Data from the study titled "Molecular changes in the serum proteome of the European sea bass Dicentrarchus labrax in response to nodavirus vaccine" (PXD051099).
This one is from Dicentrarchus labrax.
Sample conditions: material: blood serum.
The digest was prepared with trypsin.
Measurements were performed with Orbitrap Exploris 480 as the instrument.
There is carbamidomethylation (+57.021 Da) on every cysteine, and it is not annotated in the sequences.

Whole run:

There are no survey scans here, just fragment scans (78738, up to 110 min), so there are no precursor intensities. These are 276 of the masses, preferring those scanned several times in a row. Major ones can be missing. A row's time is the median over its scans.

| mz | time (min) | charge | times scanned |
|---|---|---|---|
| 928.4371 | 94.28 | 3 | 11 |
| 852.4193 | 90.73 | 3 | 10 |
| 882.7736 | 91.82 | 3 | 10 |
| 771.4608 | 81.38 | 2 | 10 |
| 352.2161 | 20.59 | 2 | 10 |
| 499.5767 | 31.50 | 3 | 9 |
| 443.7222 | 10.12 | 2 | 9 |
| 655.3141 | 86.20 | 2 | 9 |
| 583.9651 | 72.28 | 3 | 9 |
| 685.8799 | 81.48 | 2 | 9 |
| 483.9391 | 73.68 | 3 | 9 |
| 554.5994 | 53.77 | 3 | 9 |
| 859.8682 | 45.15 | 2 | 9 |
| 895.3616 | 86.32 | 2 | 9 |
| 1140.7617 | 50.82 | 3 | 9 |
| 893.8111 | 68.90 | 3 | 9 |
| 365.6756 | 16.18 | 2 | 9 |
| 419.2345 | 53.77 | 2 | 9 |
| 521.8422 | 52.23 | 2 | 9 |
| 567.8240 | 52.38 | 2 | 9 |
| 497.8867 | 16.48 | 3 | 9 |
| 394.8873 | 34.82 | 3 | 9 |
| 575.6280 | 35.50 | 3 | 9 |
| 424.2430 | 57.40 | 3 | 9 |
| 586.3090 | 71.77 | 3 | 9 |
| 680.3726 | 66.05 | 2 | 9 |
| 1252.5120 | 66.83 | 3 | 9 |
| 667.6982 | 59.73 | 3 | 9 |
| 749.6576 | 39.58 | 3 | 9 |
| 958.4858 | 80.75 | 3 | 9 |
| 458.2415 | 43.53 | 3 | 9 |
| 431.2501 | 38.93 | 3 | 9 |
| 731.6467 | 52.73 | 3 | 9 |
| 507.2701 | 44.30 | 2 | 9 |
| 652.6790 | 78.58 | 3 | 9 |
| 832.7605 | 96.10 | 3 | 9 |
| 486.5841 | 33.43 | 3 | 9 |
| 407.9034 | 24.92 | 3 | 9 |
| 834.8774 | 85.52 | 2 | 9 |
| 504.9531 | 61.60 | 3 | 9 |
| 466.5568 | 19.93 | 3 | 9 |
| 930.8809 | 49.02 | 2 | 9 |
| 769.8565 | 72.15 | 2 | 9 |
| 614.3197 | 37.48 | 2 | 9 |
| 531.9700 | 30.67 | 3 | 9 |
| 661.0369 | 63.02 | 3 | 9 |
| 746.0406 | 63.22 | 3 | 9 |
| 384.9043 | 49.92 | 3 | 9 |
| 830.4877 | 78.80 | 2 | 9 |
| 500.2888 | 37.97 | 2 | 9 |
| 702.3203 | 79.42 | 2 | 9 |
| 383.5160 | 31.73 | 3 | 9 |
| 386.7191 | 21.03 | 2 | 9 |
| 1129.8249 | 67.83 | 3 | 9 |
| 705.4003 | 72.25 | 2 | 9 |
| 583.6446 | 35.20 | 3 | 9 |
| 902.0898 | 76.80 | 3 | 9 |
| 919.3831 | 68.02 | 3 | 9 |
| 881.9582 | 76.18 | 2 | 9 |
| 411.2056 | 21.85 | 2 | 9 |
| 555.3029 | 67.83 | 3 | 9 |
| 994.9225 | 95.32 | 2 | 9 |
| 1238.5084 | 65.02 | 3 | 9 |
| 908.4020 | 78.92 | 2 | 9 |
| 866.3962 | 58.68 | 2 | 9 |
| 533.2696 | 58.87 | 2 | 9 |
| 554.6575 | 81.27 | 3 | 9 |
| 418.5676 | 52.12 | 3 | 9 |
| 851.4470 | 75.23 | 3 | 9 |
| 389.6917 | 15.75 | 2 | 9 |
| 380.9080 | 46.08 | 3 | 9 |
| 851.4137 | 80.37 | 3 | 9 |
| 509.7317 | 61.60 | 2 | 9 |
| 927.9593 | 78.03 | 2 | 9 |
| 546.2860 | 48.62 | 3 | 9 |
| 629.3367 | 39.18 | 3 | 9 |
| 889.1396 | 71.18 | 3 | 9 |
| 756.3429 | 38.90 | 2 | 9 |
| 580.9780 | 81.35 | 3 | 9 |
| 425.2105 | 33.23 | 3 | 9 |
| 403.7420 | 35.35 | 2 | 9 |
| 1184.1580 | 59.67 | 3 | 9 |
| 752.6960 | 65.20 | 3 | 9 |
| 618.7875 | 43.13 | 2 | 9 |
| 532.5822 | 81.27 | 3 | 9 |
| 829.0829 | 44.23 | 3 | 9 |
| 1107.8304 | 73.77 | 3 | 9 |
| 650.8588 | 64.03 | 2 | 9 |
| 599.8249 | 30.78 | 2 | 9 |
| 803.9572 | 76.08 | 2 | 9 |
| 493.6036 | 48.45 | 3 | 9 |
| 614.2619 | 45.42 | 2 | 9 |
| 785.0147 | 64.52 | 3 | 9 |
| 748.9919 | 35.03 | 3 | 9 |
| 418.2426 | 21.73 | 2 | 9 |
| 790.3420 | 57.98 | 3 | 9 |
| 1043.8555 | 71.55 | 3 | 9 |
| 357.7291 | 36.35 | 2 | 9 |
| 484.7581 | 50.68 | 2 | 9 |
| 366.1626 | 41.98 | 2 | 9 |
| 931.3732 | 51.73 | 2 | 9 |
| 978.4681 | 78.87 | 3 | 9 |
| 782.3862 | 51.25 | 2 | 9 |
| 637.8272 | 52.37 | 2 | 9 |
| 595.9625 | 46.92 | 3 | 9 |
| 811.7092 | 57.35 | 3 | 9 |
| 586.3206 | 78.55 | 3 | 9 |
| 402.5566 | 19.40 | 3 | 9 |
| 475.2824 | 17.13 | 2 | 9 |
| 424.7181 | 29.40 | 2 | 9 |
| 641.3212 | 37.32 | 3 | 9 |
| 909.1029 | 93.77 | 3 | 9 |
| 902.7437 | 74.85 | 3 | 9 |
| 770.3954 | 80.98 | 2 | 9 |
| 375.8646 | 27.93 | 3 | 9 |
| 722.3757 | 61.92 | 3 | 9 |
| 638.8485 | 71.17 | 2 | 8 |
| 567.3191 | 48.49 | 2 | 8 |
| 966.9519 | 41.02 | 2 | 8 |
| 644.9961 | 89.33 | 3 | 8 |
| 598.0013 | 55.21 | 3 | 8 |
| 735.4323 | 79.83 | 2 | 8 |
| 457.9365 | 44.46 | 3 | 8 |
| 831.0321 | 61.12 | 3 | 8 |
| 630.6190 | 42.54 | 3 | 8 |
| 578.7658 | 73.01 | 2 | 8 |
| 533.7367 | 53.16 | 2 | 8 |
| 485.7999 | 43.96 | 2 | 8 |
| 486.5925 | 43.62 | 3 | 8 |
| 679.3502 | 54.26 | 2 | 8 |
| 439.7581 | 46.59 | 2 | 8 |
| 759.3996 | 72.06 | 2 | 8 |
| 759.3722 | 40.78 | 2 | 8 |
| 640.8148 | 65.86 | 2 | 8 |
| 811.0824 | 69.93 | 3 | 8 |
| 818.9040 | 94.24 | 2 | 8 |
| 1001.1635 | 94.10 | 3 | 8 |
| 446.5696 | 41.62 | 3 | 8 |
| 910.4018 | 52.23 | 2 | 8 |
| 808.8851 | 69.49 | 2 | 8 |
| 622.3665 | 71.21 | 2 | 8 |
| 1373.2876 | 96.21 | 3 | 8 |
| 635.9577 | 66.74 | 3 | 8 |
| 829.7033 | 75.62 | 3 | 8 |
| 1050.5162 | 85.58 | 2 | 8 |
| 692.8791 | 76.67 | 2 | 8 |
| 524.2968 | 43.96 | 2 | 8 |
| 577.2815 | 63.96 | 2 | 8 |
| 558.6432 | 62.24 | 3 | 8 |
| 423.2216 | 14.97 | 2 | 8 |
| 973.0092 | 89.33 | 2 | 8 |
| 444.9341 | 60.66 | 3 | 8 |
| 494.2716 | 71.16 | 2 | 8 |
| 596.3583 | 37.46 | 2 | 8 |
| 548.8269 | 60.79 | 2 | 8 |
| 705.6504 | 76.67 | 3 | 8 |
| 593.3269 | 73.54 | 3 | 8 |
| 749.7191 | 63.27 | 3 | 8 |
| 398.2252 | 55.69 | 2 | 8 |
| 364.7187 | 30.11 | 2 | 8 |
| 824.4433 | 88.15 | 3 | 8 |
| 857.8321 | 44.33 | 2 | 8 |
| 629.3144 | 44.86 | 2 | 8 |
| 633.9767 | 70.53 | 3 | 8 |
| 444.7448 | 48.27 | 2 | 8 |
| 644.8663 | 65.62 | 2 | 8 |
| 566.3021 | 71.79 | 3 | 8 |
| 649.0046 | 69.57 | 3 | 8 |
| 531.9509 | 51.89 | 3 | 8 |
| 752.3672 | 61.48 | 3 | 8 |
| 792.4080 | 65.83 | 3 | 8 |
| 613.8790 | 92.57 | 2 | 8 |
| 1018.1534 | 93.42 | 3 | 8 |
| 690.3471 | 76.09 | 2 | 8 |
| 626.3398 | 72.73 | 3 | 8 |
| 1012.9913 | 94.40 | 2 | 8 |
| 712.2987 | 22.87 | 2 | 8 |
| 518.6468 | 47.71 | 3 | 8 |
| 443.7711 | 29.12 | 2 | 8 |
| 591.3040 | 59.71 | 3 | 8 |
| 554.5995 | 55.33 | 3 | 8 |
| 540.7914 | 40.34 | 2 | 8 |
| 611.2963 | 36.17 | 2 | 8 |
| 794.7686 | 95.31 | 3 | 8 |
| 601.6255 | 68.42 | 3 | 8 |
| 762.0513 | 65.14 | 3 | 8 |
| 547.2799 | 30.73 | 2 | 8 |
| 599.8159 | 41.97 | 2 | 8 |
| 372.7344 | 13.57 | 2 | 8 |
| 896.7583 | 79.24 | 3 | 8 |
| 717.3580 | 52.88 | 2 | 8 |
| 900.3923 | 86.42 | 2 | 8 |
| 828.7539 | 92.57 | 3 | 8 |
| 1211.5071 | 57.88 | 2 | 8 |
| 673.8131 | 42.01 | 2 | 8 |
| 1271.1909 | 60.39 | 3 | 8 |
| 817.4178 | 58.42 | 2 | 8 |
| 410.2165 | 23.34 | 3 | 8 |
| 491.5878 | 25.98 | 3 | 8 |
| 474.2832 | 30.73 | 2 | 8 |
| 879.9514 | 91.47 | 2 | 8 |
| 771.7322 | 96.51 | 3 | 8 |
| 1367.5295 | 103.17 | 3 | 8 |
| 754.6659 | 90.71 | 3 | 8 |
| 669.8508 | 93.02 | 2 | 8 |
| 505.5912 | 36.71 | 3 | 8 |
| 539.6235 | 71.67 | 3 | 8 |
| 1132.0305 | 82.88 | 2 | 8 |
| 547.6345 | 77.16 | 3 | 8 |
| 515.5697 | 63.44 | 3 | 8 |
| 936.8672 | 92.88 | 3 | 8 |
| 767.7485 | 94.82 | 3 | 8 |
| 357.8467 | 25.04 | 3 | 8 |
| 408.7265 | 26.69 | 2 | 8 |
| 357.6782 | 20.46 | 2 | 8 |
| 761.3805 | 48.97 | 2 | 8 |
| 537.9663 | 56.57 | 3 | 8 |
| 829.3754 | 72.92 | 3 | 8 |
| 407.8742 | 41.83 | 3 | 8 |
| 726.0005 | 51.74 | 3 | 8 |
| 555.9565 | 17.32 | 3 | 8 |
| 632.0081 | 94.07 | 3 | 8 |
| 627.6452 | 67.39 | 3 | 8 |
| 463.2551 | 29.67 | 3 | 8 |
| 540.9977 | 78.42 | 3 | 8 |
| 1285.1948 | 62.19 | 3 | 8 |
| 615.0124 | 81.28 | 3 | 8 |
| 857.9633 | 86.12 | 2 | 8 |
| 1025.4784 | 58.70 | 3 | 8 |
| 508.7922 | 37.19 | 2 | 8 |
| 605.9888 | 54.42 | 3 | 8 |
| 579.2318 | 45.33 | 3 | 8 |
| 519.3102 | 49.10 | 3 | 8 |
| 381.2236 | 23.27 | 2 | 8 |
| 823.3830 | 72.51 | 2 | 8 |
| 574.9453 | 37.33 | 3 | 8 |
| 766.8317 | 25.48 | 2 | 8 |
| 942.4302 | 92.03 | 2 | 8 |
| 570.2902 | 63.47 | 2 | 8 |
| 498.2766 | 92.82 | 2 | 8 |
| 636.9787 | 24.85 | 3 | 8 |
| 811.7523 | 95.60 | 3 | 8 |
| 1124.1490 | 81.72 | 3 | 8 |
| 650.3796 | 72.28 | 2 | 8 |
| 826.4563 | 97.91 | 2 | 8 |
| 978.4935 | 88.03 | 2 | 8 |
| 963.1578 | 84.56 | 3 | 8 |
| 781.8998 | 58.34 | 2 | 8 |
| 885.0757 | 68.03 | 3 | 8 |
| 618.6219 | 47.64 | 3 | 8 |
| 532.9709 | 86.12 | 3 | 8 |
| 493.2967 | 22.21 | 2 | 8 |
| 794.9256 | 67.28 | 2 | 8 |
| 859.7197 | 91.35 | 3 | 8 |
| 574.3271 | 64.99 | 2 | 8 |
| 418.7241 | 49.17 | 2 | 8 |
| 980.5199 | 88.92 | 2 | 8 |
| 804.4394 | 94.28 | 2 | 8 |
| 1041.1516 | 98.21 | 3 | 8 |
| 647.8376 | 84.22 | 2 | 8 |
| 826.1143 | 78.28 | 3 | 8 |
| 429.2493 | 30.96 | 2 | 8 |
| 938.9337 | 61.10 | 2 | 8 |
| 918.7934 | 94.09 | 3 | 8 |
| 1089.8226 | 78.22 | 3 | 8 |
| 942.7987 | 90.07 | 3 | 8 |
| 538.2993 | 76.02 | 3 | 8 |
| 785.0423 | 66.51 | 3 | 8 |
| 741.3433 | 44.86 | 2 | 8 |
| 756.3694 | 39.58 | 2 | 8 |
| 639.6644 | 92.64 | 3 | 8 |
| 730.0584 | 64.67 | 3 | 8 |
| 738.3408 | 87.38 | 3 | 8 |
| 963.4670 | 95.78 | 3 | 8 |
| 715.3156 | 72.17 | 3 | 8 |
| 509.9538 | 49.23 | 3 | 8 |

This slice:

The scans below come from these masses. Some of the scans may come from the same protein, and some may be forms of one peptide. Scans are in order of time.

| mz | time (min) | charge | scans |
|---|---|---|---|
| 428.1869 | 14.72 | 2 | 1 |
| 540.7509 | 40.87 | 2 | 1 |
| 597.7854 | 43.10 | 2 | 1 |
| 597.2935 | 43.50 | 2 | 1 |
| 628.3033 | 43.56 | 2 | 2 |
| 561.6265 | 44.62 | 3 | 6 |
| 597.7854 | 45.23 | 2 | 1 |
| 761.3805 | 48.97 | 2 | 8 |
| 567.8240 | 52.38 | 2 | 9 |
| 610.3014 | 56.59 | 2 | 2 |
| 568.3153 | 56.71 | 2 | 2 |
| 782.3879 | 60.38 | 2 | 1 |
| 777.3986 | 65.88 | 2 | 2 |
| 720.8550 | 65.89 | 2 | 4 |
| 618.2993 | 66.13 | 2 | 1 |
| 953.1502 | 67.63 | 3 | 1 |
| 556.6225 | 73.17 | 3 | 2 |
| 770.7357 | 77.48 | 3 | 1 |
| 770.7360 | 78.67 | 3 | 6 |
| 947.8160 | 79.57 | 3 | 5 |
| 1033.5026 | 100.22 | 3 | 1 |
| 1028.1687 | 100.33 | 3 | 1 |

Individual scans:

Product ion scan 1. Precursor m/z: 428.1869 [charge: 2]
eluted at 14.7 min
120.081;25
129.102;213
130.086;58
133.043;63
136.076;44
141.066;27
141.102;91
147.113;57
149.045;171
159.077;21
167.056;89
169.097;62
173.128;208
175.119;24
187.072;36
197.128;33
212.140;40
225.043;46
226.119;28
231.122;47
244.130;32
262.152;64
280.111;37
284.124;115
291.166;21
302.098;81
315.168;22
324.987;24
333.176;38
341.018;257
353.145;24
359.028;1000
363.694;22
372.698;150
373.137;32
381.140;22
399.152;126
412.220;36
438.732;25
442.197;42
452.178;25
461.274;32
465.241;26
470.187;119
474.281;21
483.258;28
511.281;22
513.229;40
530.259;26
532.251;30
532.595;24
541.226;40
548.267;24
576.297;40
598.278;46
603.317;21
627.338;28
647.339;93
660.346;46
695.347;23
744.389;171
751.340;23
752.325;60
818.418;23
Sequences that fit:
#1 CFEQSGK (more likely than not)
From: Alpha-2-macroglobulin (LOC127362165, A0A8P4G730), if the peptide is right
Peak annotations: 120.081 -> imm. F, 129.102 -> y1-18, 130.086 -> y1-17, 133.043 -> a1, 147.113 -> y1, 280.111 -> a2, 291.166 -> y3, 530.259 -> y5-18, 548.267 -> y5, 695.347 -> y6

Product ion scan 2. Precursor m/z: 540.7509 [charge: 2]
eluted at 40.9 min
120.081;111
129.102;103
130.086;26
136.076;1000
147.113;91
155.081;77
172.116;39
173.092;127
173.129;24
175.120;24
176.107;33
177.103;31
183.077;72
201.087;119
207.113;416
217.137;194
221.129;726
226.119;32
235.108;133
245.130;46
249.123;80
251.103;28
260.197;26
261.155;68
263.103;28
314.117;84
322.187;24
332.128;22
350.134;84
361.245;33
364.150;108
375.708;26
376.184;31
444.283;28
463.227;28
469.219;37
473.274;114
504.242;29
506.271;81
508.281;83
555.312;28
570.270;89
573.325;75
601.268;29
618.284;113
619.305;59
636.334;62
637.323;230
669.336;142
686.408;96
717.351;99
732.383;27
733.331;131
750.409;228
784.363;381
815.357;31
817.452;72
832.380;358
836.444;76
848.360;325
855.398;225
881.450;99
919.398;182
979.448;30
Sequences that fit:
#1 TFDVNQDNK (almost certain)
From: Alpha-2-macroglobulin (LOC127362165, A0A8P4G730)
Peak annotations: 120.081 -> imm. F, 129.102 -> y1-18, 130.086 -> y1-17, 147.113 -> y1, 221.129 -> a2, 249.123 -> b2, 261.155 -> y2, 364.150 -> b3, 376.184 -> y3, 504.242 -> y4, 618.284 -> y5, 717.351 -> y6, 815.357 -> y7-17, 832.380 -> y7, 979.448 -> y8

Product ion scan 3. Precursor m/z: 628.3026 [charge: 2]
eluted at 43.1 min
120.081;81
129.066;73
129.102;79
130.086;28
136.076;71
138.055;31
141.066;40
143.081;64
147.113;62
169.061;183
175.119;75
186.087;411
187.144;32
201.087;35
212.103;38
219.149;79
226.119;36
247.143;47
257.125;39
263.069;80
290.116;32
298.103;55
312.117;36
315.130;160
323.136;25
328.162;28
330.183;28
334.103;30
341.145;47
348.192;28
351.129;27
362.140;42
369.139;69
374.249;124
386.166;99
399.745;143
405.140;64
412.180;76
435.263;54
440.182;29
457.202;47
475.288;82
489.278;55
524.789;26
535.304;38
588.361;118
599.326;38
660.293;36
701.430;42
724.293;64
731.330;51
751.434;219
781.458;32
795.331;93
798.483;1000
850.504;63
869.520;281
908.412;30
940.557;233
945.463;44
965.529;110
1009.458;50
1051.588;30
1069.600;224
Sequences that fit:
#1 VFTLAGDM(+15.99)ETR (more likely than not)
From: Alpha-2-macroglobulin (LOC127362165, A0A8P4G730), if the peptide is right
Peak annotations: 120.081 -> imm. F, 175.119 -> y1, 219.149 -> a2, 247.143 -> b2, 330.183 -> b3-18, 348.192 -> b3, 660.293 -> y6-64, 724.293 -> y6, 731.330 -> y7-64, 795.331 -> y7, 908.412 -> y8, 945.463 -> y9-64, 1009.458 -> y9

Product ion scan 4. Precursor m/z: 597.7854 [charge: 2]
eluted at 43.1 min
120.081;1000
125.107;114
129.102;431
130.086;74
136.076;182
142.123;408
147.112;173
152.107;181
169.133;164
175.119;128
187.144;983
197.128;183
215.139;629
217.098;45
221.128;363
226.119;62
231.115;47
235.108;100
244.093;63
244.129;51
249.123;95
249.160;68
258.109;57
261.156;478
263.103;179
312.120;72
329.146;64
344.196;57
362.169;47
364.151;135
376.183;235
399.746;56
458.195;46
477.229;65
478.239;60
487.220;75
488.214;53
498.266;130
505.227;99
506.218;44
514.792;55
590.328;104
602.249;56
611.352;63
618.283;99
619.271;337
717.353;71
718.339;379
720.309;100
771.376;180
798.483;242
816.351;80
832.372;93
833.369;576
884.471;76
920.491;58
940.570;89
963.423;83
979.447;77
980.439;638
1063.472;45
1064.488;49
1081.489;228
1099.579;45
Relative to scan 2, this peptide measures about 114.07 Da heavier. The peaks in common include scan 2's y1, y2 and y3.
Sequences that fit:
#1 LTFDVNQ(+0.98)DNK (highly likely)
From: Alpha-2-macroglobulin (LOC127362165, A0A8P4G730)
Peak annotations: 120.081 -> imm. F, 129.102 -> y1-18, 130.086 -> y1-17, 147.112 -> y1, 187.144 -> a2, 197.128 -> b2-18, 215.139 -> b2, 221.128 -> internal TF-28, 231.115 -> internal TF-18, 235.108 -> internal FD-28, 244.093 -> internal NQ(+0.98), 244.129 -> y2-17, 249.123 -> internal TF, 261.156 -> y2, 263.103 -> internal FD, 329.146 -> internal DVN, 344.196 -> b3-18, 362.169 -> internal FDV, 364.151 -> internal TFD, 376.183 -> y3, 477.229 -> b4, 487.220 -> y4-18, 505.227 -> y4, 602.249 -> y5-17, 619.271 -> y5, 718.339 -> y6, 816.351 -> y7-17, 833.369 -> y7, 963.423 -> y8-17, 980.439 -> y8, 1063.472 -> y9-18, 1081.489 -> y9

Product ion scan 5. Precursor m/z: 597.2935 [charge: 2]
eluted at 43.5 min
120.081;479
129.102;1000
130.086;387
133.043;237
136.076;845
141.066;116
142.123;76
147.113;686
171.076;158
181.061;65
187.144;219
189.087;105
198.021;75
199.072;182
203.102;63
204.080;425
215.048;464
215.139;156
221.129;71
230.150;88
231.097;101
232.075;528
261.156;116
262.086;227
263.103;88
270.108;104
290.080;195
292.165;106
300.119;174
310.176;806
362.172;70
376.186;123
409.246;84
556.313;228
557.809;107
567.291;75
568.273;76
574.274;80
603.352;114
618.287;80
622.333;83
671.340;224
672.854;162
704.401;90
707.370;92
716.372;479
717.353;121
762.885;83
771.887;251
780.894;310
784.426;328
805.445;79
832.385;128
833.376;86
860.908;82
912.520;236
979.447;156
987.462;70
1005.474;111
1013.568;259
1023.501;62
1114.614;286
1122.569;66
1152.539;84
Relative to scan 4, the neutral mass is about 0.98 Da lighter. Shared peaks include that scan's b2, y1, y2 and y3. Shifted by that mass: scan 4's y5 to 618.287, y6 to 717.353, y7 to 832.385, y8 to 979.447.
Sequences that fit:
#1 LTFDVNQDNK (almost certain)
From: Alpha-2-macroglobulin (LOC127362165, A0A8P4G730)
Peak annotations: 120.081 -> imm. F, 129.102 -> y1-18, 130.086 -> y1-17, 147.113 -> y1, 187.144 -> a2, 215.139 -> b2, 261.156 -> y2, 376.186 -> y3, 618.287 -> y5, 717.353 -> y6, 832.385 -> y7, 979.447 -> y8

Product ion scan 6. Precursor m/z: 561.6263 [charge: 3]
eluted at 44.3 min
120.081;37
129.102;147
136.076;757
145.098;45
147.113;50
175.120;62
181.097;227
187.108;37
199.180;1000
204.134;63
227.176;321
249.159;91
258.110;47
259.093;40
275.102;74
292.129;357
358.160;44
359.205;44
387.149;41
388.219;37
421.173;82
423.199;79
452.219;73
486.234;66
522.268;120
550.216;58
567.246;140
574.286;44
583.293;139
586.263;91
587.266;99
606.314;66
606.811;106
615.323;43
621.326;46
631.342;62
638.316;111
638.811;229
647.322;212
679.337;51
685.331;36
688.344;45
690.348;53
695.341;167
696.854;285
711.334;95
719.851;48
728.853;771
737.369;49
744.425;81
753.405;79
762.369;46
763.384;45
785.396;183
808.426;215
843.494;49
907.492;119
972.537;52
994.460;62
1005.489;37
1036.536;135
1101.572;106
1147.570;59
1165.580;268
Sequences that fit:
#1 LLYQEEVLKDM(+15.99)TGK (almost certain)
From: Alpha-2-macroglobulin (LOC127362165, A0A8P4G730)
Peak annotations: 129.102 -> y1-18, 136.076 -> imm. Y, 147.113 -> y1, 187.108 -> y2-17, 199.180 -> a2, 204.134 -> y2, 227.176 -> b2, 258.110 -> internal QE, 259.093 -> internal EE, 292.129 -> internal YQ, 358.160 -> internal EEV, 387.149 -> internal QEE, 388.219 -> y4-64, 421.173 -> internal YQE, 452.219 -> y4, 550.216 -> y5-17, 567.246 -> y5, 574.286 -> y10-18(2+), 583.293 -> y10(2+), 615.323 -> y11-64(2+), 631.342 -> y6-64, 638.316 -> y11-18(2+), 638.811 -> y11-17(2+), 647.322 -> y11(2+), 695.341 -> y6, 696.854 -> y12-64(2+), 719.851 -> y12-18(2+), 728.853 -> y12(2+), 744.425 -> y7-64, 785.396 -> y13(2+), 808.426 -> y7, 843.494 -> y8-64, 907.492 -> y8, 972.537 -> y9-64, 1036.536 -> y9, 1101.572 -> y10-64, 1147.570 -> y10-18, 1165.580 -> y10

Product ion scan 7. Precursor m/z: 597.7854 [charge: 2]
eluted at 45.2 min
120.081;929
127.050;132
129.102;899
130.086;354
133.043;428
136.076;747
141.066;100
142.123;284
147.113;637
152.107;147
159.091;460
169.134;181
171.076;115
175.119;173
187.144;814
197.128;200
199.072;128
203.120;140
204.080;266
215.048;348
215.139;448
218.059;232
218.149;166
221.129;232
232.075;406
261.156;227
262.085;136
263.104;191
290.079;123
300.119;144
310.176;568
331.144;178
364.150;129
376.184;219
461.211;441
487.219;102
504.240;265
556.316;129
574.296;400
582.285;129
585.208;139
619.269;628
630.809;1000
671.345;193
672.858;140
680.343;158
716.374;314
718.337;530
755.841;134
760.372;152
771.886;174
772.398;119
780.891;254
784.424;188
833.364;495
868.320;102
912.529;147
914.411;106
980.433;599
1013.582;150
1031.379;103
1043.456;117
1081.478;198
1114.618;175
Same precursor as scan 4, but 2 min later. A modification may sit on another residue here, which would move the fragments between the two sites. Recurring here: scan 4's y1, y2, y3, y5, y6, y7, y8 and y9.
Sequences that fit:
#1 LTFDVN(+0.98)QDNK (highly likely)
From: Alpha-2-macroglobulin (LOC127362165, A0A8P4G730)
Peak annotations: 120.081 -> imm. F, 129.102 -> y1-18, 130.086 -> y1-17, 147.113 -> y1, 187.144 -> a2, 197.128 -> b2-18, 215.139 -> b2, 261.156 -> y2, 364.150 -> internal TFD, 376.184 -> y3, 487.219 -> y4-17, 504.240 -> y4, 619.269 -> y5, 718.337 -> y6, 833.364 -> y7, 980.433 -> y8, 1081.478 -> y9

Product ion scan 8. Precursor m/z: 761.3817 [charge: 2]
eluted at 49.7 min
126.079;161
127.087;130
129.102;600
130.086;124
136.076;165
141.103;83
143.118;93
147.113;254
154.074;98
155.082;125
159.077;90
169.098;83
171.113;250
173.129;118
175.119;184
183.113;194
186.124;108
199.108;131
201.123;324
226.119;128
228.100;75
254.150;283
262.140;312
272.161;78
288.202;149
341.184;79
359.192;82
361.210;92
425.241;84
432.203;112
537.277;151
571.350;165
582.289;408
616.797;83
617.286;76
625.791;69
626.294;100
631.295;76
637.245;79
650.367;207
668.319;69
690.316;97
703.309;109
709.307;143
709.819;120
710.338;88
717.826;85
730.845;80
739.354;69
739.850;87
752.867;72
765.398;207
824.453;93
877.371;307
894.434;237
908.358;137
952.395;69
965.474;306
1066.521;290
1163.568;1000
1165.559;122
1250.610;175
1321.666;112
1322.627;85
Sequences that fit:
#1 LSASPTAEDLGYAAR (almost certain)
From: Alpha-2-macroglobulin (LOC127362165, A0A8P4G730)
Peak annotations: 136.076 -> imm. Y, 143.118 -> internal LG-28, 159.077 -> internal SA, 171.113 -> internal LG, 173.129 -> a2, 175.119 -> y1, 183.113 -> b2-18, 199.108 -> internal PT, 201.123 -> b2, 254.150 -> b3-18, 272.161 -> b3, 341.184 -> b4-18, 359.192 -> b4, 537.277 -> y5, 582.289 -> y11(2+), 616.797 -> y12-18(2+), 617.286 -> y12-17(2+), 650.367 -> y6, 739.354 -> b8-18, 752.867 -> precursor-17(2+), 765.398 -> y7, 894.434 -> y8, 965.474 -> y9, 1066.521 -> y10, 1163.568 -> y11, 1250.610 -> y12

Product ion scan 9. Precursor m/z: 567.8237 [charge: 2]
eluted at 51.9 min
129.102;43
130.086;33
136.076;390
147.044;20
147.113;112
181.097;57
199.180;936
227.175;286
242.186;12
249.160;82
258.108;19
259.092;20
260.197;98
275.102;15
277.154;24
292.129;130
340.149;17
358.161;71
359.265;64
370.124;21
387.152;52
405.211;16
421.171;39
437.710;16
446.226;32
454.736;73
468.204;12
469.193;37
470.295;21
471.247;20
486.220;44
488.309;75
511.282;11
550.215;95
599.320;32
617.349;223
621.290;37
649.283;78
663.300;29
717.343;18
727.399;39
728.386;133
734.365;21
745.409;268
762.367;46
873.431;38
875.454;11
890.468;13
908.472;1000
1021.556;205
Compared with scan 6, this peptide measures about 548.22 Da lighter. Recurring here: scan 6's b2 and y1. Moved by the same mass, divided by the ion's charge: scan 6's y7 to 260.197 (y2 here), y8 to 359.265 (y3 here), y9 to 488.309 (y4 here), y10 to 617.349 (y5 here), y12(2+) to 454.736 (y7(2+) here).
Sequences that fit:
#1 LLYQEEVLK (almost certain)
From: Alpha-2-macroglobulin (LOC127362165, A0A8P4G730)
Peak annotations: 129.102 -> y1-18, 130.086 -> y1-17, 136.076 -> imm. Y, 147.113 -> y1, 199.180 -> a2, 227.175 -> b2, 242.186 -> y2-18, 249.160 -> internal LY-28, 258.108 -> internal QE, 259.092 -> internal EE, 260.197 -> y2, 277.154 -> internal LY, 292.129 -> internal YQ, 340.149 -> internal EEV-18, 358.161 -> internal EEV, 359.265 -> y3, 387.152 -> internal QEE, 405.211 -> internal LYQ, 421.171 -> internal YQE, 446.226 -> y7-17(2+), 454.736 -> y7(2+), 470.295 -> y4-18, 471.247 -> internal EEVL, 486.220 -> internal QEEV, 488.309 -> y4, 511.282 -> y8(2+), 550.215 -> internal YQEE, 617.349 -> y5, 727.399 -> y6-18, 728.386 -> y6-17, 745.409 -> y6, 875.454 -> b7, 890.468 -> y7-18, 908.472 -> y7, 1021.556 -> y8

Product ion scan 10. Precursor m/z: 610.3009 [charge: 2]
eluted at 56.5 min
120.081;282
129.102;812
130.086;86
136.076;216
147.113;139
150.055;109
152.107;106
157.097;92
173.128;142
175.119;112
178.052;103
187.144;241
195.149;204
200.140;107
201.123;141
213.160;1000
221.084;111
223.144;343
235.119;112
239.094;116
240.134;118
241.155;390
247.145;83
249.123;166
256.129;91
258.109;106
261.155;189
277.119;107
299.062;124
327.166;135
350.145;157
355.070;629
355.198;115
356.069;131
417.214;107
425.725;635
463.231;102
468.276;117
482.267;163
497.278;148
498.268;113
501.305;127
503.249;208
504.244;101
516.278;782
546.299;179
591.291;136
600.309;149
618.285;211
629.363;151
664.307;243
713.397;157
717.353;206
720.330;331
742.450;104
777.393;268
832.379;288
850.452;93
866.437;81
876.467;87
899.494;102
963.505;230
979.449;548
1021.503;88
Relative to scan 5, this peptide measures about 26.01 Da heavier. Recurring here: scan 5's y1, y2, y5, y6, y7 and y8. Shifted by that mass: scan 5's b2 to 241.155.
Sequences that fit:
#1 (+26.02)-LTFDVNQDNK (highly likely)
From: Alpha-2-macroglobulin (LOC127362165, A0A8P4G730)
Peak annotations: 120.081 -> imm. F, 129.102 -> y1-18, 130.086 -> y1-17, 147.113 -> y1, 213.160 -> a2, 223.144 -> b2-18, 241.155 -> b2, 261.155 -> y2, 503.249 -> b4, 504.244 -> y4, 618.285 -> y5, 717.353 -> y6, 832.379 -> y7, 979.449 -> y8

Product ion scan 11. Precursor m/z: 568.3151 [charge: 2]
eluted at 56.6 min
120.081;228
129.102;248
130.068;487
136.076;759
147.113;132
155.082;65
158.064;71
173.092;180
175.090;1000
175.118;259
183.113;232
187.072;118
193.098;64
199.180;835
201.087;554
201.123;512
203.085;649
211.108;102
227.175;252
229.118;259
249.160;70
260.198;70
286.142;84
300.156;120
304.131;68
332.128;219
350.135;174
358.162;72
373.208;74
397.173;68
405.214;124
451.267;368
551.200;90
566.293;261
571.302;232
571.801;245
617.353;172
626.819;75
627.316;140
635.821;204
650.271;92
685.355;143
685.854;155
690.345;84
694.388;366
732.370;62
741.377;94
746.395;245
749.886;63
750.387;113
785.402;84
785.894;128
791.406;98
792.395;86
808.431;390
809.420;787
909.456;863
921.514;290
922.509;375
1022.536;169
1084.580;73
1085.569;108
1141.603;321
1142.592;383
Against scan 9, this peptide measures about 0.98 Da heavier. Shared peaks include that scan's b2, y1, y2 and y5. Shifted by that mass: scan 9's y6 to 746.395, y7 to 909.456, y8 to 1022.536.
Sequences that fit:
#1 LLYQ(+0.98)EEVLK (almost certain)
From: Alpha-2-macroglobulin (LOC127362165, A0A8P4G730)
Peak annotations: 129.102 -> y1-18, 136.076 -> imm. Y, 147.113 -> y1, 199.180 -> a2, 227.175 -> b2, 260.198 -> y2, 358.162 -> internal EEV, 551.200 -> internal YQ(+0.98)EE, 617.353 -> y5, 746.395 -> y6, 909.456 -> y7, 1022.536 -> y8

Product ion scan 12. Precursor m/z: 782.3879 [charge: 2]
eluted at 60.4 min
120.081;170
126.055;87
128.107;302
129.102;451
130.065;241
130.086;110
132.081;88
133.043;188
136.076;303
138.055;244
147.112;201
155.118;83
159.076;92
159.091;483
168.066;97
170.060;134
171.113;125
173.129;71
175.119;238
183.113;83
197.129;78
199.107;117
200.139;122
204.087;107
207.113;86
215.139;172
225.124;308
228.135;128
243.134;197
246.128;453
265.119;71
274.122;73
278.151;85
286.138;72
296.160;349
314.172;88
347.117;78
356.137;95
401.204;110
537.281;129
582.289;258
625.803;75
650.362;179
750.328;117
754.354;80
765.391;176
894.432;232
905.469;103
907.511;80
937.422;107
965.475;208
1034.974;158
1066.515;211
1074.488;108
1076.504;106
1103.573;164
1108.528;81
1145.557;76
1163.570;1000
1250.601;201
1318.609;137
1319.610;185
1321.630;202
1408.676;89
Compared with scan 8, this peptide measures about 42.01 Da heavier. The peaks in common include that scan's y6, y7, y8, y9, y10, y11, y11(2+) and y12. Moved by the same mass: scan 8's b2 to 243.134, b3 to 314.172, b4 to 401.204.
Sequences that fit:
#1 (+42.01)-LSASPTAEDLGYAAR (more likely than not)
From: Alpha-2-macroglobulin (LOC127362165, A0A8P4G730), if the peptide is right
Peak annotations: 128.107 -> a1, 136.076 -> imm. Y, 159.076 -> internal SA, 171.113 -> internal LG, 175.119 -> y1, 199.107 -> internal PT, 215.139 -> a2, 225.124 -> b2-18, 243.134 -> b2, 286.138 -> internal SPT, 296.160 -> b3-18, 314.172 -> b3, 401.204 -> b4, 537.281 -> y5, 582.289 -> y11(2+), 625.803 -> y12(2+), 650.362 -> y6, 765.391 -> y7, 894.432 -> y8, 965.475 -> y9, 1066.515 -> y10, 1145.557 -> y11-18, 1163.570 -> y11, 1250.601 -> y12, 1318.609 -> b13, 1319.610 -> b13 13C, 1321.630 -> y13, 1408.676 -> y14

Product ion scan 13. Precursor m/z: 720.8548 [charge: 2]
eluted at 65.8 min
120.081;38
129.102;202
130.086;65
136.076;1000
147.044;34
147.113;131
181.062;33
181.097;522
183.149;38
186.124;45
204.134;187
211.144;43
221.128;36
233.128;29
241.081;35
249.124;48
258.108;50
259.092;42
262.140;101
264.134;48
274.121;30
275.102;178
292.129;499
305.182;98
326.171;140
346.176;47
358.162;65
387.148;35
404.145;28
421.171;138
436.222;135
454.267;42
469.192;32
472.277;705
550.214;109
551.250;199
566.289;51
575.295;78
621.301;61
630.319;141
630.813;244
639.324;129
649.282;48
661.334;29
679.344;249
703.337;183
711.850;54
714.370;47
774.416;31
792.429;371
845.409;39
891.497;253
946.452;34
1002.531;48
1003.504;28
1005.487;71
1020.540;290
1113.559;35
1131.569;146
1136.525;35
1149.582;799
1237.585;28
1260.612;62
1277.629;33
Sequences that fit:
#1 YQEEVLKDMTGK (almost certain)
From: Alpha-2-macroglobulin (LOC127362165, A0A8P4G730)
Peak annotations: 129.102 -> y1-18, 130.086 -> y1-17, 136.076 -> imm. Y, 147.113 -> y1, 186.124 -> y2-18, 204.134 -> y2, 241.081 -> internal EE-18, 258.108 -> internal QE, 259.092 -> internal EE, 264.134 -> a2, 274.121 -> b2-18, 275.102 -> b2-17, 292.129 -> b2, 305.182 -> y3, 358.162 -> internal EEV, 387.148 -> internal QEE, 404.145 -> b3-17, 421.171 -> b3, 436.222 -> y4, 550.214 -> b4, 551.250 -> y5, 566.289 -> y10-18(2+), 575.295 -> y10(2+), 630.319 -> y11-18(2+), 630.813 -> y11-17(2+), 639.324 -> y11(2+), 649.282 -> b5, 661.334 -> y6-18, 679.344 -> y6, 711.850 -> precursor-18(2+), 774.416 -> y7-18, 792.429 -> y7, 891.497 -> y8, 1002.531 -> y9-18, 1003.504 -> y9-17, 1005.487 -> b8, 1020.540 -> y9, 1131.569 -> y10-18, 1136.525 -> b9, 1149.582 -> y10, 1237.585 -> b10, 1260.612 -> y11-17, 1277.629 -> y11

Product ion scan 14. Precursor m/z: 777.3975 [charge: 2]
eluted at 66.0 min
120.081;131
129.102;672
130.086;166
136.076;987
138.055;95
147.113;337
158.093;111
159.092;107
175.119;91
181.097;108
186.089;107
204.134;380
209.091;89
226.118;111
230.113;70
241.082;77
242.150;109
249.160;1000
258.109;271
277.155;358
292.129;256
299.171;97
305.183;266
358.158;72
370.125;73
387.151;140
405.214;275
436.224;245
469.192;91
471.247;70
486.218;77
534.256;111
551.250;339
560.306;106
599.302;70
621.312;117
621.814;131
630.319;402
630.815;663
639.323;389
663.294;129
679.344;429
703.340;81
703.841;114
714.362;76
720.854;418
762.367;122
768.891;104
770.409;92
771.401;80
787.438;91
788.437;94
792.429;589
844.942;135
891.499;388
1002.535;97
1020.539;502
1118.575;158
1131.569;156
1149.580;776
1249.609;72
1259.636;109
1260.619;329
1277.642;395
Compared with scan 13, the neutral mass is about 113.09 Da heavier. The peaks in common include that scan's y5, y6, y7, y8, y9, y10, y11 and y11(2+). Shifted by that mass: that scan's b2 to 405.214 (b3 here), b3 to 534.256 (b4 here), b4 to 663.294 (b5 here), b5 to 762.367 (b6 here), b8 to 1118.575 (b9 here).
Sequences that fit:
#1 LYQEEVLKDMTGK (almost certain)
From: Alpha-2-macroglobulin (LOC127362165, A0A8P4G730)
Peak annotations: 129.102 -> y1-18, 130.086 -> y1-17, 136.076 -> imm. Y, 147.113 -> y1, 204.134 -> y2, 230.113 -> internal QE-28, 249.160 -> a2, 258.109 -> internal QE, 277.155 -> b2, 292.129 -> internal YQ, 305.183 -> y3, 358.158 -> internal EEV, 387.151 -> internal QEE, 405.214 -> b3, 436.224 -> y4, 471.247 -> internal EEVL, 486.218 -> internal QEEV, 534.256 -> b4, 551.250 -> y5, 630.319 -> y11-18(2+), 630.815 -> y11-17(2+), 639.323 -> y11(2+), 663.294 -> b5, 679.344 -> y6, 720.854 -> y12(2+), 762.367 -> b6, 768.891 -> precursor-17(2+), 792.429 -> y7, 891.499 -> y8, 1002.535 -> y9-18, 1020.539 -> y9, 1118.575 -> b9, 1131.569 -> y10-18, 1149.580 -> y10, 1249.609 -> b10, 1259.636 -> y11-18, 1260.619 -> y11-17, 1277.642 -> y11

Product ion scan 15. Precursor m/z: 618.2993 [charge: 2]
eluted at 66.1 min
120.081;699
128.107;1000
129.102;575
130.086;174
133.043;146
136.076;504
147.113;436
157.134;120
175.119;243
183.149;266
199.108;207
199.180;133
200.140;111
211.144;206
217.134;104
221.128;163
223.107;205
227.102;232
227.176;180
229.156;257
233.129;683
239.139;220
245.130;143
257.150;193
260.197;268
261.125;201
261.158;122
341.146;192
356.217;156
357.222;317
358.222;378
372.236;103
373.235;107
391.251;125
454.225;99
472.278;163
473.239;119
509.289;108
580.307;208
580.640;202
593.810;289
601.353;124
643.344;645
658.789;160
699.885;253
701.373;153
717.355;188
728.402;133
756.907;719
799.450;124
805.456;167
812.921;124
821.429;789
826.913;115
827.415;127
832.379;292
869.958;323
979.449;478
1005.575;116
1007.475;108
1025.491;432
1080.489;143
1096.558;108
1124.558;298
Relative to scan 5, the neutral mass is about 42.01 Da heavier. The peaks in common include scan 5's y1, y2, y6, y7 and y8. Moved by the same mass: that scan's b2 to 257.150.
Sequences that fit:
#1 (+42.01)-LTFDVNQDNK (highly likely)
From: Alpha-2-macroglobulin (LOC127362165, A0A8P4G730)
Peak annotations: 120.081 -> imm. F, 128.107 -> a1, 129.102 -> y1-18, 130.086 -> y1-17, 147.113 -> y1, 229.156 -> a2, 239.139 -> b2-18, 257.150 -> b2, 261.158 -> y2, 717.355 -> y6, 832.379 -> y7, 979.449 -> y8, 1080.489 -> y9

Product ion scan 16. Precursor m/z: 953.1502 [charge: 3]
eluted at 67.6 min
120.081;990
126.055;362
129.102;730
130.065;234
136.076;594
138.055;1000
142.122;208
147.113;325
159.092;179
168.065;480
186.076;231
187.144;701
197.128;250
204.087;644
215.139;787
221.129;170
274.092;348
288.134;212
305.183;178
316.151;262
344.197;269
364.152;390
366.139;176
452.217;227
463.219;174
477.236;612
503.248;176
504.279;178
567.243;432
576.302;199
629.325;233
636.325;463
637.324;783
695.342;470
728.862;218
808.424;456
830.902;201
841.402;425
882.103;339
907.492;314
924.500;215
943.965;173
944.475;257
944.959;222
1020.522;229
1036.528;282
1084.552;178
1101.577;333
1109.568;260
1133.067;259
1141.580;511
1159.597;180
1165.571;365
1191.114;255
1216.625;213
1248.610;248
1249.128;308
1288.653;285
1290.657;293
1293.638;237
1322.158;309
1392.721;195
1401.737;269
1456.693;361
Compared with scan 6, this peptide measures about 1174.57 Da heavier. Shared peaks include that scan's y4, y5, y6, y7, y8, y9, y10 and y12(2+). Moved by the same mass: scan 6's b2 to 1401.737 (b12 here).
Sequences that fit:
#1 LTFDVNQDNKLLYQEEVLKDM(+15.99)TGK (almost certain)
From: Alpha-2-macroglobulin (LOC127362165, A0A8P4G730)
Peak annotations: 120.081 -> imm. F, 129.102 -> y1-18, 136.076 -> imm. Y, 147.113 -> y1, 187.144 -> a2, 197.128 -> b2-18, 215.139 -> b2, 305.183 -> y3, 344.197 -> b3-18, 364.152 -> internal TFD, 452.217 -> y4, 463.219 -> internal TFDV, 477.236 -> b4, 503.248 -> y5-64, 567.243 -> y5, 576.302 -> b5, 636.325 -> b11-17(2+), 695.342 -> y6, 728.862 -> y12(2+), 808.424 -> y7, 907.492 -> y8, 1020.522 -> y17(2+), 1036.528 -> y9, 1084.552 -> y18(2+), 1101.577 -> y10-64, 1109.568 -> y19-64(2+), 1133.067 -> y19-17(2+), 1141.580 -> y19(2+), 1165.571 -> y10, 1191.114 -> y20(2+), 1216.625 -> y21-64(2+), 1248.610 -> y21(2+), 1288.653 -> b11, 1293.638 -> y11, 1322.158 -> y22(2+), 1401.737 -> b12, 1456.693 -> y12

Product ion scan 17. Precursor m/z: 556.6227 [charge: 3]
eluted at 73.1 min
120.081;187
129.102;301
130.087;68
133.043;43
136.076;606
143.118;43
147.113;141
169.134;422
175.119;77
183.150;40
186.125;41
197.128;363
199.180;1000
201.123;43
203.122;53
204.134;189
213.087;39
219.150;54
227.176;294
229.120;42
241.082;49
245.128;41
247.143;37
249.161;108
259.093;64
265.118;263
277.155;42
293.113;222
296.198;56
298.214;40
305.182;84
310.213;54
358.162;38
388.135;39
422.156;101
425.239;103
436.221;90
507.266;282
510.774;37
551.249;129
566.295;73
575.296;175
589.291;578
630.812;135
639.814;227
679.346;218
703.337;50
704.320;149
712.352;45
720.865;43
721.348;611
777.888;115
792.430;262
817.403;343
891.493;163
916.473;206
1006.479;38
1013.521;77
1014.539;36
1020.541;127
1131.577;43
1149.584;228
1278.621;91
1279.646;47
Against scan 11, the neutral mass is about 532.23 Da heavier. Shared peaks include scan 11's b2 and y1. Moved by the same mass: that scan's y2 to 792.430 (y7 here), y5 to 1149.584 (y10 here), y6 to 1278.621 (y11 here).
Sequences that fit:
#1 LLYQ(+0.98)EEVLKDMTGK (almost certain)
From: Alpha-2-macroglobulin (LOC127362165, A0A8P4G730)
Peak annotations: 129.102 -> y1-18, 130.087 -> y1-17, 136.076 -> imm. Y, 147.113 -> y1, 186.125 -> y2-18, 199.180 -> a2, 201.123 -> internal EV-28, 204.134 -> y2, 227.176 -> b2, 229.120 -> internal EV, 241.082 -> internal Q(+0.98)E-18, 249.161 -> internal LY-28, 259.093 -> internal Q(+0.98)E, 265.118 -> internal YQ(+0.98)-28, 277.155 -> internal LY, 293.113 -> internal YQ(+0.98), 305.182 -> y3, 358.162 -> internal EEV, 388.135 -> internal Q(+0.98)EE, 422.156 -> internal YQ(+0.98)E, 436.221 -> y4, 510.774 -> y9(2+), 551.249 -> y5, 566.295 -> y10-18(2+), 575.296 -> y10(2+), 630.812 -> y11-18(2+), 639.814 -> y11(2+), 679.346 -> y6, 721.348 -> y12(2+), 777.888 -> y13(2+), 792.430 -> y7, 891.493 -> y8, 1020.541 -> y9, 1131.577 -> y10-18, 1149.584 -> y10, 1278.621 -> y11

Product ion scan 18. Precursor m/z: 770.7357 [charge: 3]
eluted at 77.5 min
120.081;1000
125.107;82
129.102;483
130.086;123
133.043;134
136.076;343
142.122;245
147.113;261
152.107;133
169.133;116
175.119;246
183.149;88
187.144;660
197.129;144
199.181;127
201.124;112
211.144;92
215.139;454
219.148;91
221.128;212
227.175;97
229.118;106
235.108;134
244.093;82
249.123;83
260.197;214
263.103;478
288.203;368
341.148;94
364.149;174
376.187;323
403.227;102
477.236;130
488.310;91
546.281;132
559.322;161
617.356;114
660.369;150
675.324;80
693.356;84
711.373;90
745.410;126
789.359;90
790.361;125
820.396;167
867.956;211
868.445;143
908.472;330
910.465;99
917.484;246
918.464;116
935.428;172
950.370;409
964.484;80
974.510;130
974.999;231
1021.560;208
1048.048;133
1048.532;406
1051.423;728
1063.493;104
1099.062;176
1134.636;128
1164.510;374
Sequences that fit:
#1 LTFDVN(+0.98)QDNKLLYQEEVLK (about even)
#2 LTFDVNQDN(+0.98)KLLYQEEVLK (less likely)
#3 LTFDVNQ(+0.98)DNKLLYQEEVLK (less likely)
The fragments leave the site open.
From: Alpha-2-macroglobulin (LOC127362165, A0A8P4G730)
Peak annotations, taking the likeliest candidate: 120.081 -> imm. F, 129.102 -> y1-18, 130.086 -> y1-17, 136.076 -> imm. Y, 147.113 -> y1, 187.144 -> a2, 197.129 -> b2-18, 199.181 -> internal LL-28, 201.124 -> internal EV-28, 215.139 -> b2, 221.128 -> internal TF-28, 227.175 -> internal LL, 229.118 -> internal EV, 235.108 -> internal FD-28, 244.093 -> internal N(+0.98)Q, 249.123 -> internal TF, 260.197 -> y2, 263.103 -> internal FD, 364.149 -> internal TFD, 477.236 -> b4, 488.310 -> y4, 617.356 -> y5, 693.356 -> b12-17(2+), 745.410 -> y6, 867.956 -> y14(2+), 908.472 -> y7, 917.484 -> y15(2+), 974.999 -> y16(2+), 1021.560 -> y8, 1048.532 -> y17(2+), 1099.062 -> y18(2+), 1134.636 -> y9

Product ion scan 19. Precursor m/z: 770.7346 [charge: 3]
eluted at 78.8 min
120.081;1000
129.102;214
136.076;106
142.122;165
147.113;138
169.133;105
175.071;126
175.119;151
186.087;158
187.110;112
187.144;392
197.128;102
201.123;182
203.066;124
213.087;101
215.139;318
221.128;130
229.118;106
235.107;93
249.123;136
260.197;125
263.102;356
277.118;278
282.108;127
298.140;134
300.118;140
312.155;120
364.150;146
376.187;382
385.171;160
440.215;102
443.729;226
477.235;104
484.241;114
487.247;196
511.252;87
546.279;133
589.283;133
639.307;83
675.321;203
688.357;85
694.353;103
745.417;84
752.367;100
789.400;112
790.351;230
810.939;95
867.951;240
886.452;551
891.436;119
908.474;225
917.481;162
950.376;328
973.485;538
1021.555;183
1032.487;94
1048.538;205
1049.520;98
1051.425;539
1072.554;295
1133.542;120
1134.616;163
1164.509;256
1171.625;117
Sequences that fit:
#1 LTFDVNQDN(+0.98)KLLYQEEVLK (about even)
#2 LTFDVNQ(+0.98)DNKLLYQEEVLK (less likely)
#3 LTFDVN(+0.98)QDNKLLYQEEVLK (less likely)
The fragments leave the site open.
From: Alpha-2-macroglobulin (LOC127362165, A0A8P4G730)
Peak annotations, taking the likeliest candidate: 120.081 -> imm. F, 129.102 -> y1-18, 136.076 -> imm. Y, 147.113 -> y1, 187.144 -> a2, 197.128 -> b2-18, 215.139 -> b2, 260.197 -> y2, 364.150 -> internal TFD, 477.235 -> b4, 745.417 -> y6, 810.939 -> y13(2+), 867.951 -> y14(2+), 891.436 -> y7-17, 908.474 -> y7, 917.481 -> y15(2+), 1021.555 -> y8, 1048.538 -> y17(2+)

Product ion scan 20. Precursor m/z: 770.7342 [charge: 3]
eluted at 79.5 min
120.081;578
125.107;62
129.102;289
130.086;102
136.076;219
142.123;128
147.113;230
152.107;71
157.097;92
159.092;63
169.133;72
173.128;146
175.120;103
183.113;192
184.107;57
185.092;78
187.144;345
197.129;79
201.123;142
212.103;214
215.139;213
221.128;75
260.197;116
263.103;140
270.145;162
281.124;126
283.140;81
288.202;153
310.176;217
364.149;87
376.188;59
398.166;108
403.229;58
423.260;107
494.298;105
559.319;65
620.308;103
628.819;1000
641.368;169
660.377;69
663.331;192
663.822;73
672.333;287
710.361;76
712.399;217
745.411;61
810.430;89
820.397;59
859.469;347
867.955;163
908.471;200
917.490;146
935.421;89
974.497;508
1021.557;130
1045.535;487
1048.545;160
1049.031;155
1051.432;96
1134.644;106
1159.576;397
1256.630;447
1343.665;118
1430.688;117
Relative to scan 9, the neutral mass is about 1175.55 Da heavier. The peaks in common include scan 9's y1, y2, y6, y7 and y8.
Sequences that fit:
#1 LTFDVN(+0.98)QDNKLLYQEEVLK (more likely than not)
#2 LTFDVNQDN(+0.98)KLLYQEEVLK (less likely)
#3 LTFDVNQ(+0.98)DNKLLYQEEVLK (less likely)
The fragments leave the site open.
From: Alpha-2-macroglobulin (LOC127362165, A0A8P4G730)
Peak annotations, taking the likeliest candidate: 120.081 -> imm. F, 129.102 -> y1-18, 130.086 -> y1-17, 136.076 -> imm. Y, 147.113 -> y1, 187.144 -> a2, 197.129 -> b2-18, 215.139 -> b2, 260.197 -> y2, 364.149 -> internal TFD, 559.319 -> y9-17(2+), 745.411 -> y6, 810.430 -> y13(2+), 867.955 -> y14(2+), 908.471 -> y7, 917.490 -> y15(2+), 1021.557 -> y8, 1048.545 -> y17(2+), 1134.644 -> y9

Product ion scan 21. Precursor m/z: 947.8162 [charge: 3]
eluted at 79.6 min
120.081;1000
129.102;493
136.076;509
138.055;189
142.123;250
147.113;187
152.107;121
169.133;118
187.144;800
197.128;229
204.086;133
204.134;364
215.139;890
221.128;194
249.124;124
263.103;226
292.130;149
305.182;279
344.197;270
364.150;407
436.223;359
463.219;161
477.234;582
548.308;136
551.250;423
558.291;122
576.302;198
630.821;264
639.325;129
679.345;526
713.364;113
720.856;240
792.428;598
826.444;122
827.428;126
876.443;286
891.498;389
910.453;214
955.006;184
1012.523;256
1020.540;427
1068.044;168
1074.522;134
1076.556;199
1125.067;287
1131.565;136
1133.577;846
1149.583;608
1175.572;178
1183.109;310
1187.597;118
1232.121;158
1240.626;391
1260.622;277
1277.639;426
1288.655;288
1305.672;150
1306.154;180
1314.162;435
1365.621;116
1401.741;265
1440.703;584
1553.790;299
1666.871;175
Compared with scan 16, the neutral mass is about 16.00 Da lighter. The peaks in common include that scan's b2, b4, b5, b11, b12, y1 and y3. Shifted by that mass: that scan's y4 to 436.223, y5 to 551.250, y6 to 679.345, y7 to 792.428, y8 to 891.498.
Sequences that fit:
#1 LTFDVNQDNKLLYQEEVLKDMTGK (almost certain)
From: Alpha-2-macroglobulin (LOC127362165, A0A8P4G730)
Peak annotations: 120.081 -> imm. F, 129.102 -> y1-18, 136.076 -> imm. Y, 147.113 -> y1, 187.144 -> a2, 197.128 -> b2-18, 204.134 -> y2, 215.139 -> b2, 221.128 -> internal TF-28, 249.124 -> internal TF, 263.103 -> internal FD, 292.130 -> internal YQ, 305.182 -> y3, 344.197 -> b3-18, 364.150 -> internal TFD, 436.223 -> y4, 463.219 -> internal TFDV, 477.234 -> b4, 548.308 -> a5, 551.250 -> y5, 558.291 -> b5-18, 576.302 -> b5, 639.325 -> y11(2+), 679.345 -> y6, 720.856 -> y12(2+), 792.428 -> y7, 876.443 -> y22(3+), 891.498 -> y8, 955.006 -> y16(2+), 1012.523 -> y17(2+), 1020.540 -> y9, 1068.044 -> y18-17(2+), 1076.556 -> y18(2+), 1125.067 -> y19-17(2+), 1131.565 -> y10-18, 1133.577 -> y19(2+), 1149.583 -> y10, 1175.572 -> b10, 1183.109 -> y20(2+), 1240.626 -> y21(2+), 1260.622 -> y11-17, 1277.639 -> y11, 1288.655 -> b11, 1314.162 -> y22(2+), 1401.741 -> b12, 1440.703 -> y12, 1553.790 -> y13, 1666.871 -> y14

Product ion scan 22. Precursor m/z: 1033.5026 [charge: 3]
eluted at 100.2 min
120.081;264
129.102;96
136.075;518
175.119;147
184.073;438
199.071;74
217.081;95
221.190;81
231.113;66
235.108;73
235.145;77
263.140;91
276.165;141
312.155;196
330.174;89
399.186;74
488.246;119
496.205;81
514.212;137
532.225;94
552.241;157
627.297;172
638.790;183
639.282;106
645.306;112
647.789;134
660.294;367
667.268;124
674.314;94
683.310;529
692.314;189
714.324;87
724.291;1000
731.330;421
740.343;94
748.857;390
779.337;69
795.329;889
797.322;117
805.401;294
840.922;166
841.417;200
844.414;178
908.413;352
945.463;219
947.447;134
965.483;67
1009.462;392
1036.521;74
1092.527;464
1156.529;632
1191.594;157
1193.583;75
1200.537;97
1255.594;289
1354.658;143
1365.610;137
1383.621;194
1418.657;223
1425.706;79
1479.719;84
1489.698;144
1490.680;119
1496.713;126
Sequences that fit:
#1 ESISDLSNTYTTALLAYVFTLAGDM(+15.99)ETR (almost certain)
From: Alpha-2-macroglobulin (LOC127362165, A0A8P4G730)
Peak annotations: 120.081 -> imm. F, 136.075 -> imm. Y, 175.119 -> y1, 199.071 -> b2-18, 217.081 -> b2, 235.108 -> internal AY, 235.145 -> internal YV-28, 263.140 -> internal YV, 276.165 -> y2, 312.155 -> b3-18, 399.186 -> b4-18, 488.246 -> y4-64, 514.212 -> b5-18, 532.225 -> b5, 552.241 -> y4, 627.297 -> b6-18, 645.306 -> b6, 660.294 -> y6-64, 667.268 -> y5, 714.324 -> b7-18, 724.291 -> y6, 731.330 -> y7-64, 795.329 -> y7, 844.414 -> y8-64, 908.413 -> y8, 945.463 -> y9-64, 1009.462 -> y9, 1092.527 -> y10-64, 1156.529 -> y10, 1191.594 -> y11-64, 1255.594 -> y11, 1354.658 -> y12-64, 1365.610 -> b13-18, 1383.621 -> b13, 1418.657 -> y12, 1425.706 -> y13-64, 1489.698 -> y13, 1496.713 -> b14

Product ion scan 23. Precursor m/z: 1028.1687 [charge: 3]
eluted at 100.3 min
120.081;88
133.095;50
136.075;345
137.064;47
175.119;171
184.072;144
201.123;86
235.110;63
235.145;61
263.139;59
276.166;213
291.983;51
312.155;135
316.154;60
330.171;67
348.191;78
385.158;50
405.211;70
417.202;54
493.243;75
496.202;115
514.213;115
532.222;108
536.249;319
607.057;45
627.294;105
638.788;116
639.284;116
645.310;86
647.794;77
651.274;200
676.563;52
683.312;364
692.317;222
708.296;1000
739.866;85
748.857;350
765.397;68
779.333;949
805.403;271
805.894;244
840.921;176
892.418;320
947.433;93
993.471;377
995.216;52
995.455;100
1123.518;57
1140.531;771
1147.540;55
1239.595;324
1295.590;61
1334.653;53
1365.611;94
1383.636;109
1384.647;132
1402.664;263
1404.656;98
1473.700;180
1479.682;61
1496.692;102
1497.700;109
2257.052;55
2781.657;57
Against scan 22, this peptide measures about 16.00 Da lighter. The peaks in common include scan 22's b5, b6, b13, b14, y1 and y2. Moved by the same mass: that scan's y4 to 536.249, y5 to 651.274, y6 to 708.296, y7 to 779.333, y8 to 892.418.
Sequences that fit:
#1 ESISDLSNTYTTALLAYVFTLAGDMETR (almost certain)
From: Alpha-2-macroglobulin (LOC127362165, A0A8P4G730)
Peak annotations: 120.081 -> imm. F, 136.075 -> imm. Y, 175.119 -> y1, 201.123 -> internal SI, 235.145 -> internal YV-28, 263.139 -> internal YV, 276.166 -> y2, 312.155 -> b3-18, 330.171 -> b3, 348.191 -> internal LAY, 405.211 -> y3, 417.202 -> b4, 514.213 -> b5-18, 532.222 -> b5, 536.249 -> y4, 627.294 -> b6-18, 645.310 -> b6, 651.274 -> y5, 708.296 -> y6, 779.333 -> y7, 892.418 -> y8, 947.433 -> b9, 993.471 -> y9, 1123.518 -> y10-17, 1140.531 -> y10, 1239.595 -> y11, 1365.611 -> b13-18, 1383.636 -> b13, 1384.647 -> y12-18, 1402.664 -> y12, 1473.700 -> y13, 1479.682 -> b14-17, 1496.692 -> b14, 1497.700 -> b14 13C

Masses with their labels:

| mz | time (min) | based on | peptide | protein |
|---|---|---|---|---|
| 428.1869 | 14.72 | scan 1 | CFEQSGK (uncertain) | Alpha-2-macroglobulin (A0A8P4G730), if the peptide is right |
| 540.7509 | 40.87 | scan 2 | TFDVNQDNK | Alpha-2-macroglobulin (A0A8P4G730) |
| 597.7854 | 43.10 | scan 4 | LTFDVNQ(+0.98)DNK | Alpha-2-macroglobulin (A0A8P4G730) |
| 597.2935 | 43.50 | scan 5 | LTFDVNQDNK | Alpha-2-macroglobulin (A0A8P4G730) |
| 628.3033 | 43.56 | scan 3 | VFTLAGDM(+15.99)ETR (uncertain) | Alpha-2-macroglobulin (A0A8P4G730), if the peptide is right |
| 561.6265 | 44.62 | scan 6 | LLYQEEVLKDM(+15.99)TGK | Alpha-2-macroglobulin (A0A8P4G730) |
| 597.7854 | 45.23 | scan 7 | LTFDVN(+0.98)QDNK | Alpha-2-macroglobulin (A0A8P4G730) |
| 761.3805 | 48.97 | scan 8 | LSASPTAEDLGYAAR | Alpha-2-macroglobulin (A0A8P4G730) |
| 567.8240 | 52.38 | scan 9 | LLYQEEVLK | Alpha-2-macroglobulin (A0A8P4G730) |
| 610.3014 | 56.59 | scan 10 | (+26.02)-LTFDVNQDNK | Alpha-2-macroglobulin (A0A8P4G730) |
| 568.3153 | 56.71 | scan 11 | LLYQ(+0.98)EEVLK | Alpha-2-macroglobulin (A0A8P4G730) |
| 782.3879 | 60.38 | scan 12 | (+42.01)-LSASPTAEDLGYAAR (uncertain) | Alpha-2-macroglobulin (A0A8P4G730), if the peptide is right |
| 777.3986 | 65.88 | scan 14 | LYQEEVLKDMTGK | Alpha-2-macroglobulin (A0A8P4G730) |
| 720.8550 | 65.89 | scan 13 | YQEEVLKDMTGK | Alpha-2-macroglobulin (A0A8P4G730) |
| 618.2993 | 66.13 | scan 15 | (+42.01)-LTFDVNQDNK | Alpha-2-macroglobulin (A0A8P4G730) |
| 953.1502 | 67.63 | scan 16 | LTFDVNQDNKLLYQEEVLKDM(+15.99)TGK | Alpha-2-macroglobulin (A0A8P4G730) |
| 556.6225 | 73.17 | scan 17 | LLYQ(+0.98)EEVLKDMTGK | Alpha-2-macroglobulin (A0A8P4G730) |
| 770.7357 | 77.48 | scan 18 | LTFDVN(+0.98)QDNKLLYQEEVLK (site uncertain) | Alpha-2-macroglobulin (A0A8P4G730) |
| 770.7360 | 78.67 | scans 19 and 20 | LTFDVN(+0.98)QDNKLLYQEEVLK (site uncertain) | Alpha-2-macroglobulin (A0A8P4G730) |
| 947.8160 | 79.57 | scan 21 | LTFDVNQDNKLLYQEEVLKDMTGK | Alpha-2-macroglobulin (A0A8P4G730) |
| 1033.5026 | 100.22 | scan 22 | ESISDLSNTYTTALLAYVFTLAGDM(+15.99)ETR | Alpha-2-macroglobulin (A0A8P4G730) |
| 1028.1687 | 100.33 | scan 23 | ESISDLSNTYTTALLAYVFTLAGDMETR | Alpha-2-macroglobulin (A0A8P4G730) |

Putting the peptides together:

- Scans 2, 4, 5, 6, 7, 8, 9, 10, 11, 13, 14, 15, 16, 17, 18, 19, 20, 21, 22 and 23: 10 peptides of Alpha-2-macroglobulin (LOC127362165, A0A8P4G730). These scans cover residues 1140-1167, 1211-1225 and 1278-1301 of its 1460 residues. Scans 1, 3 and 12 may belong here too.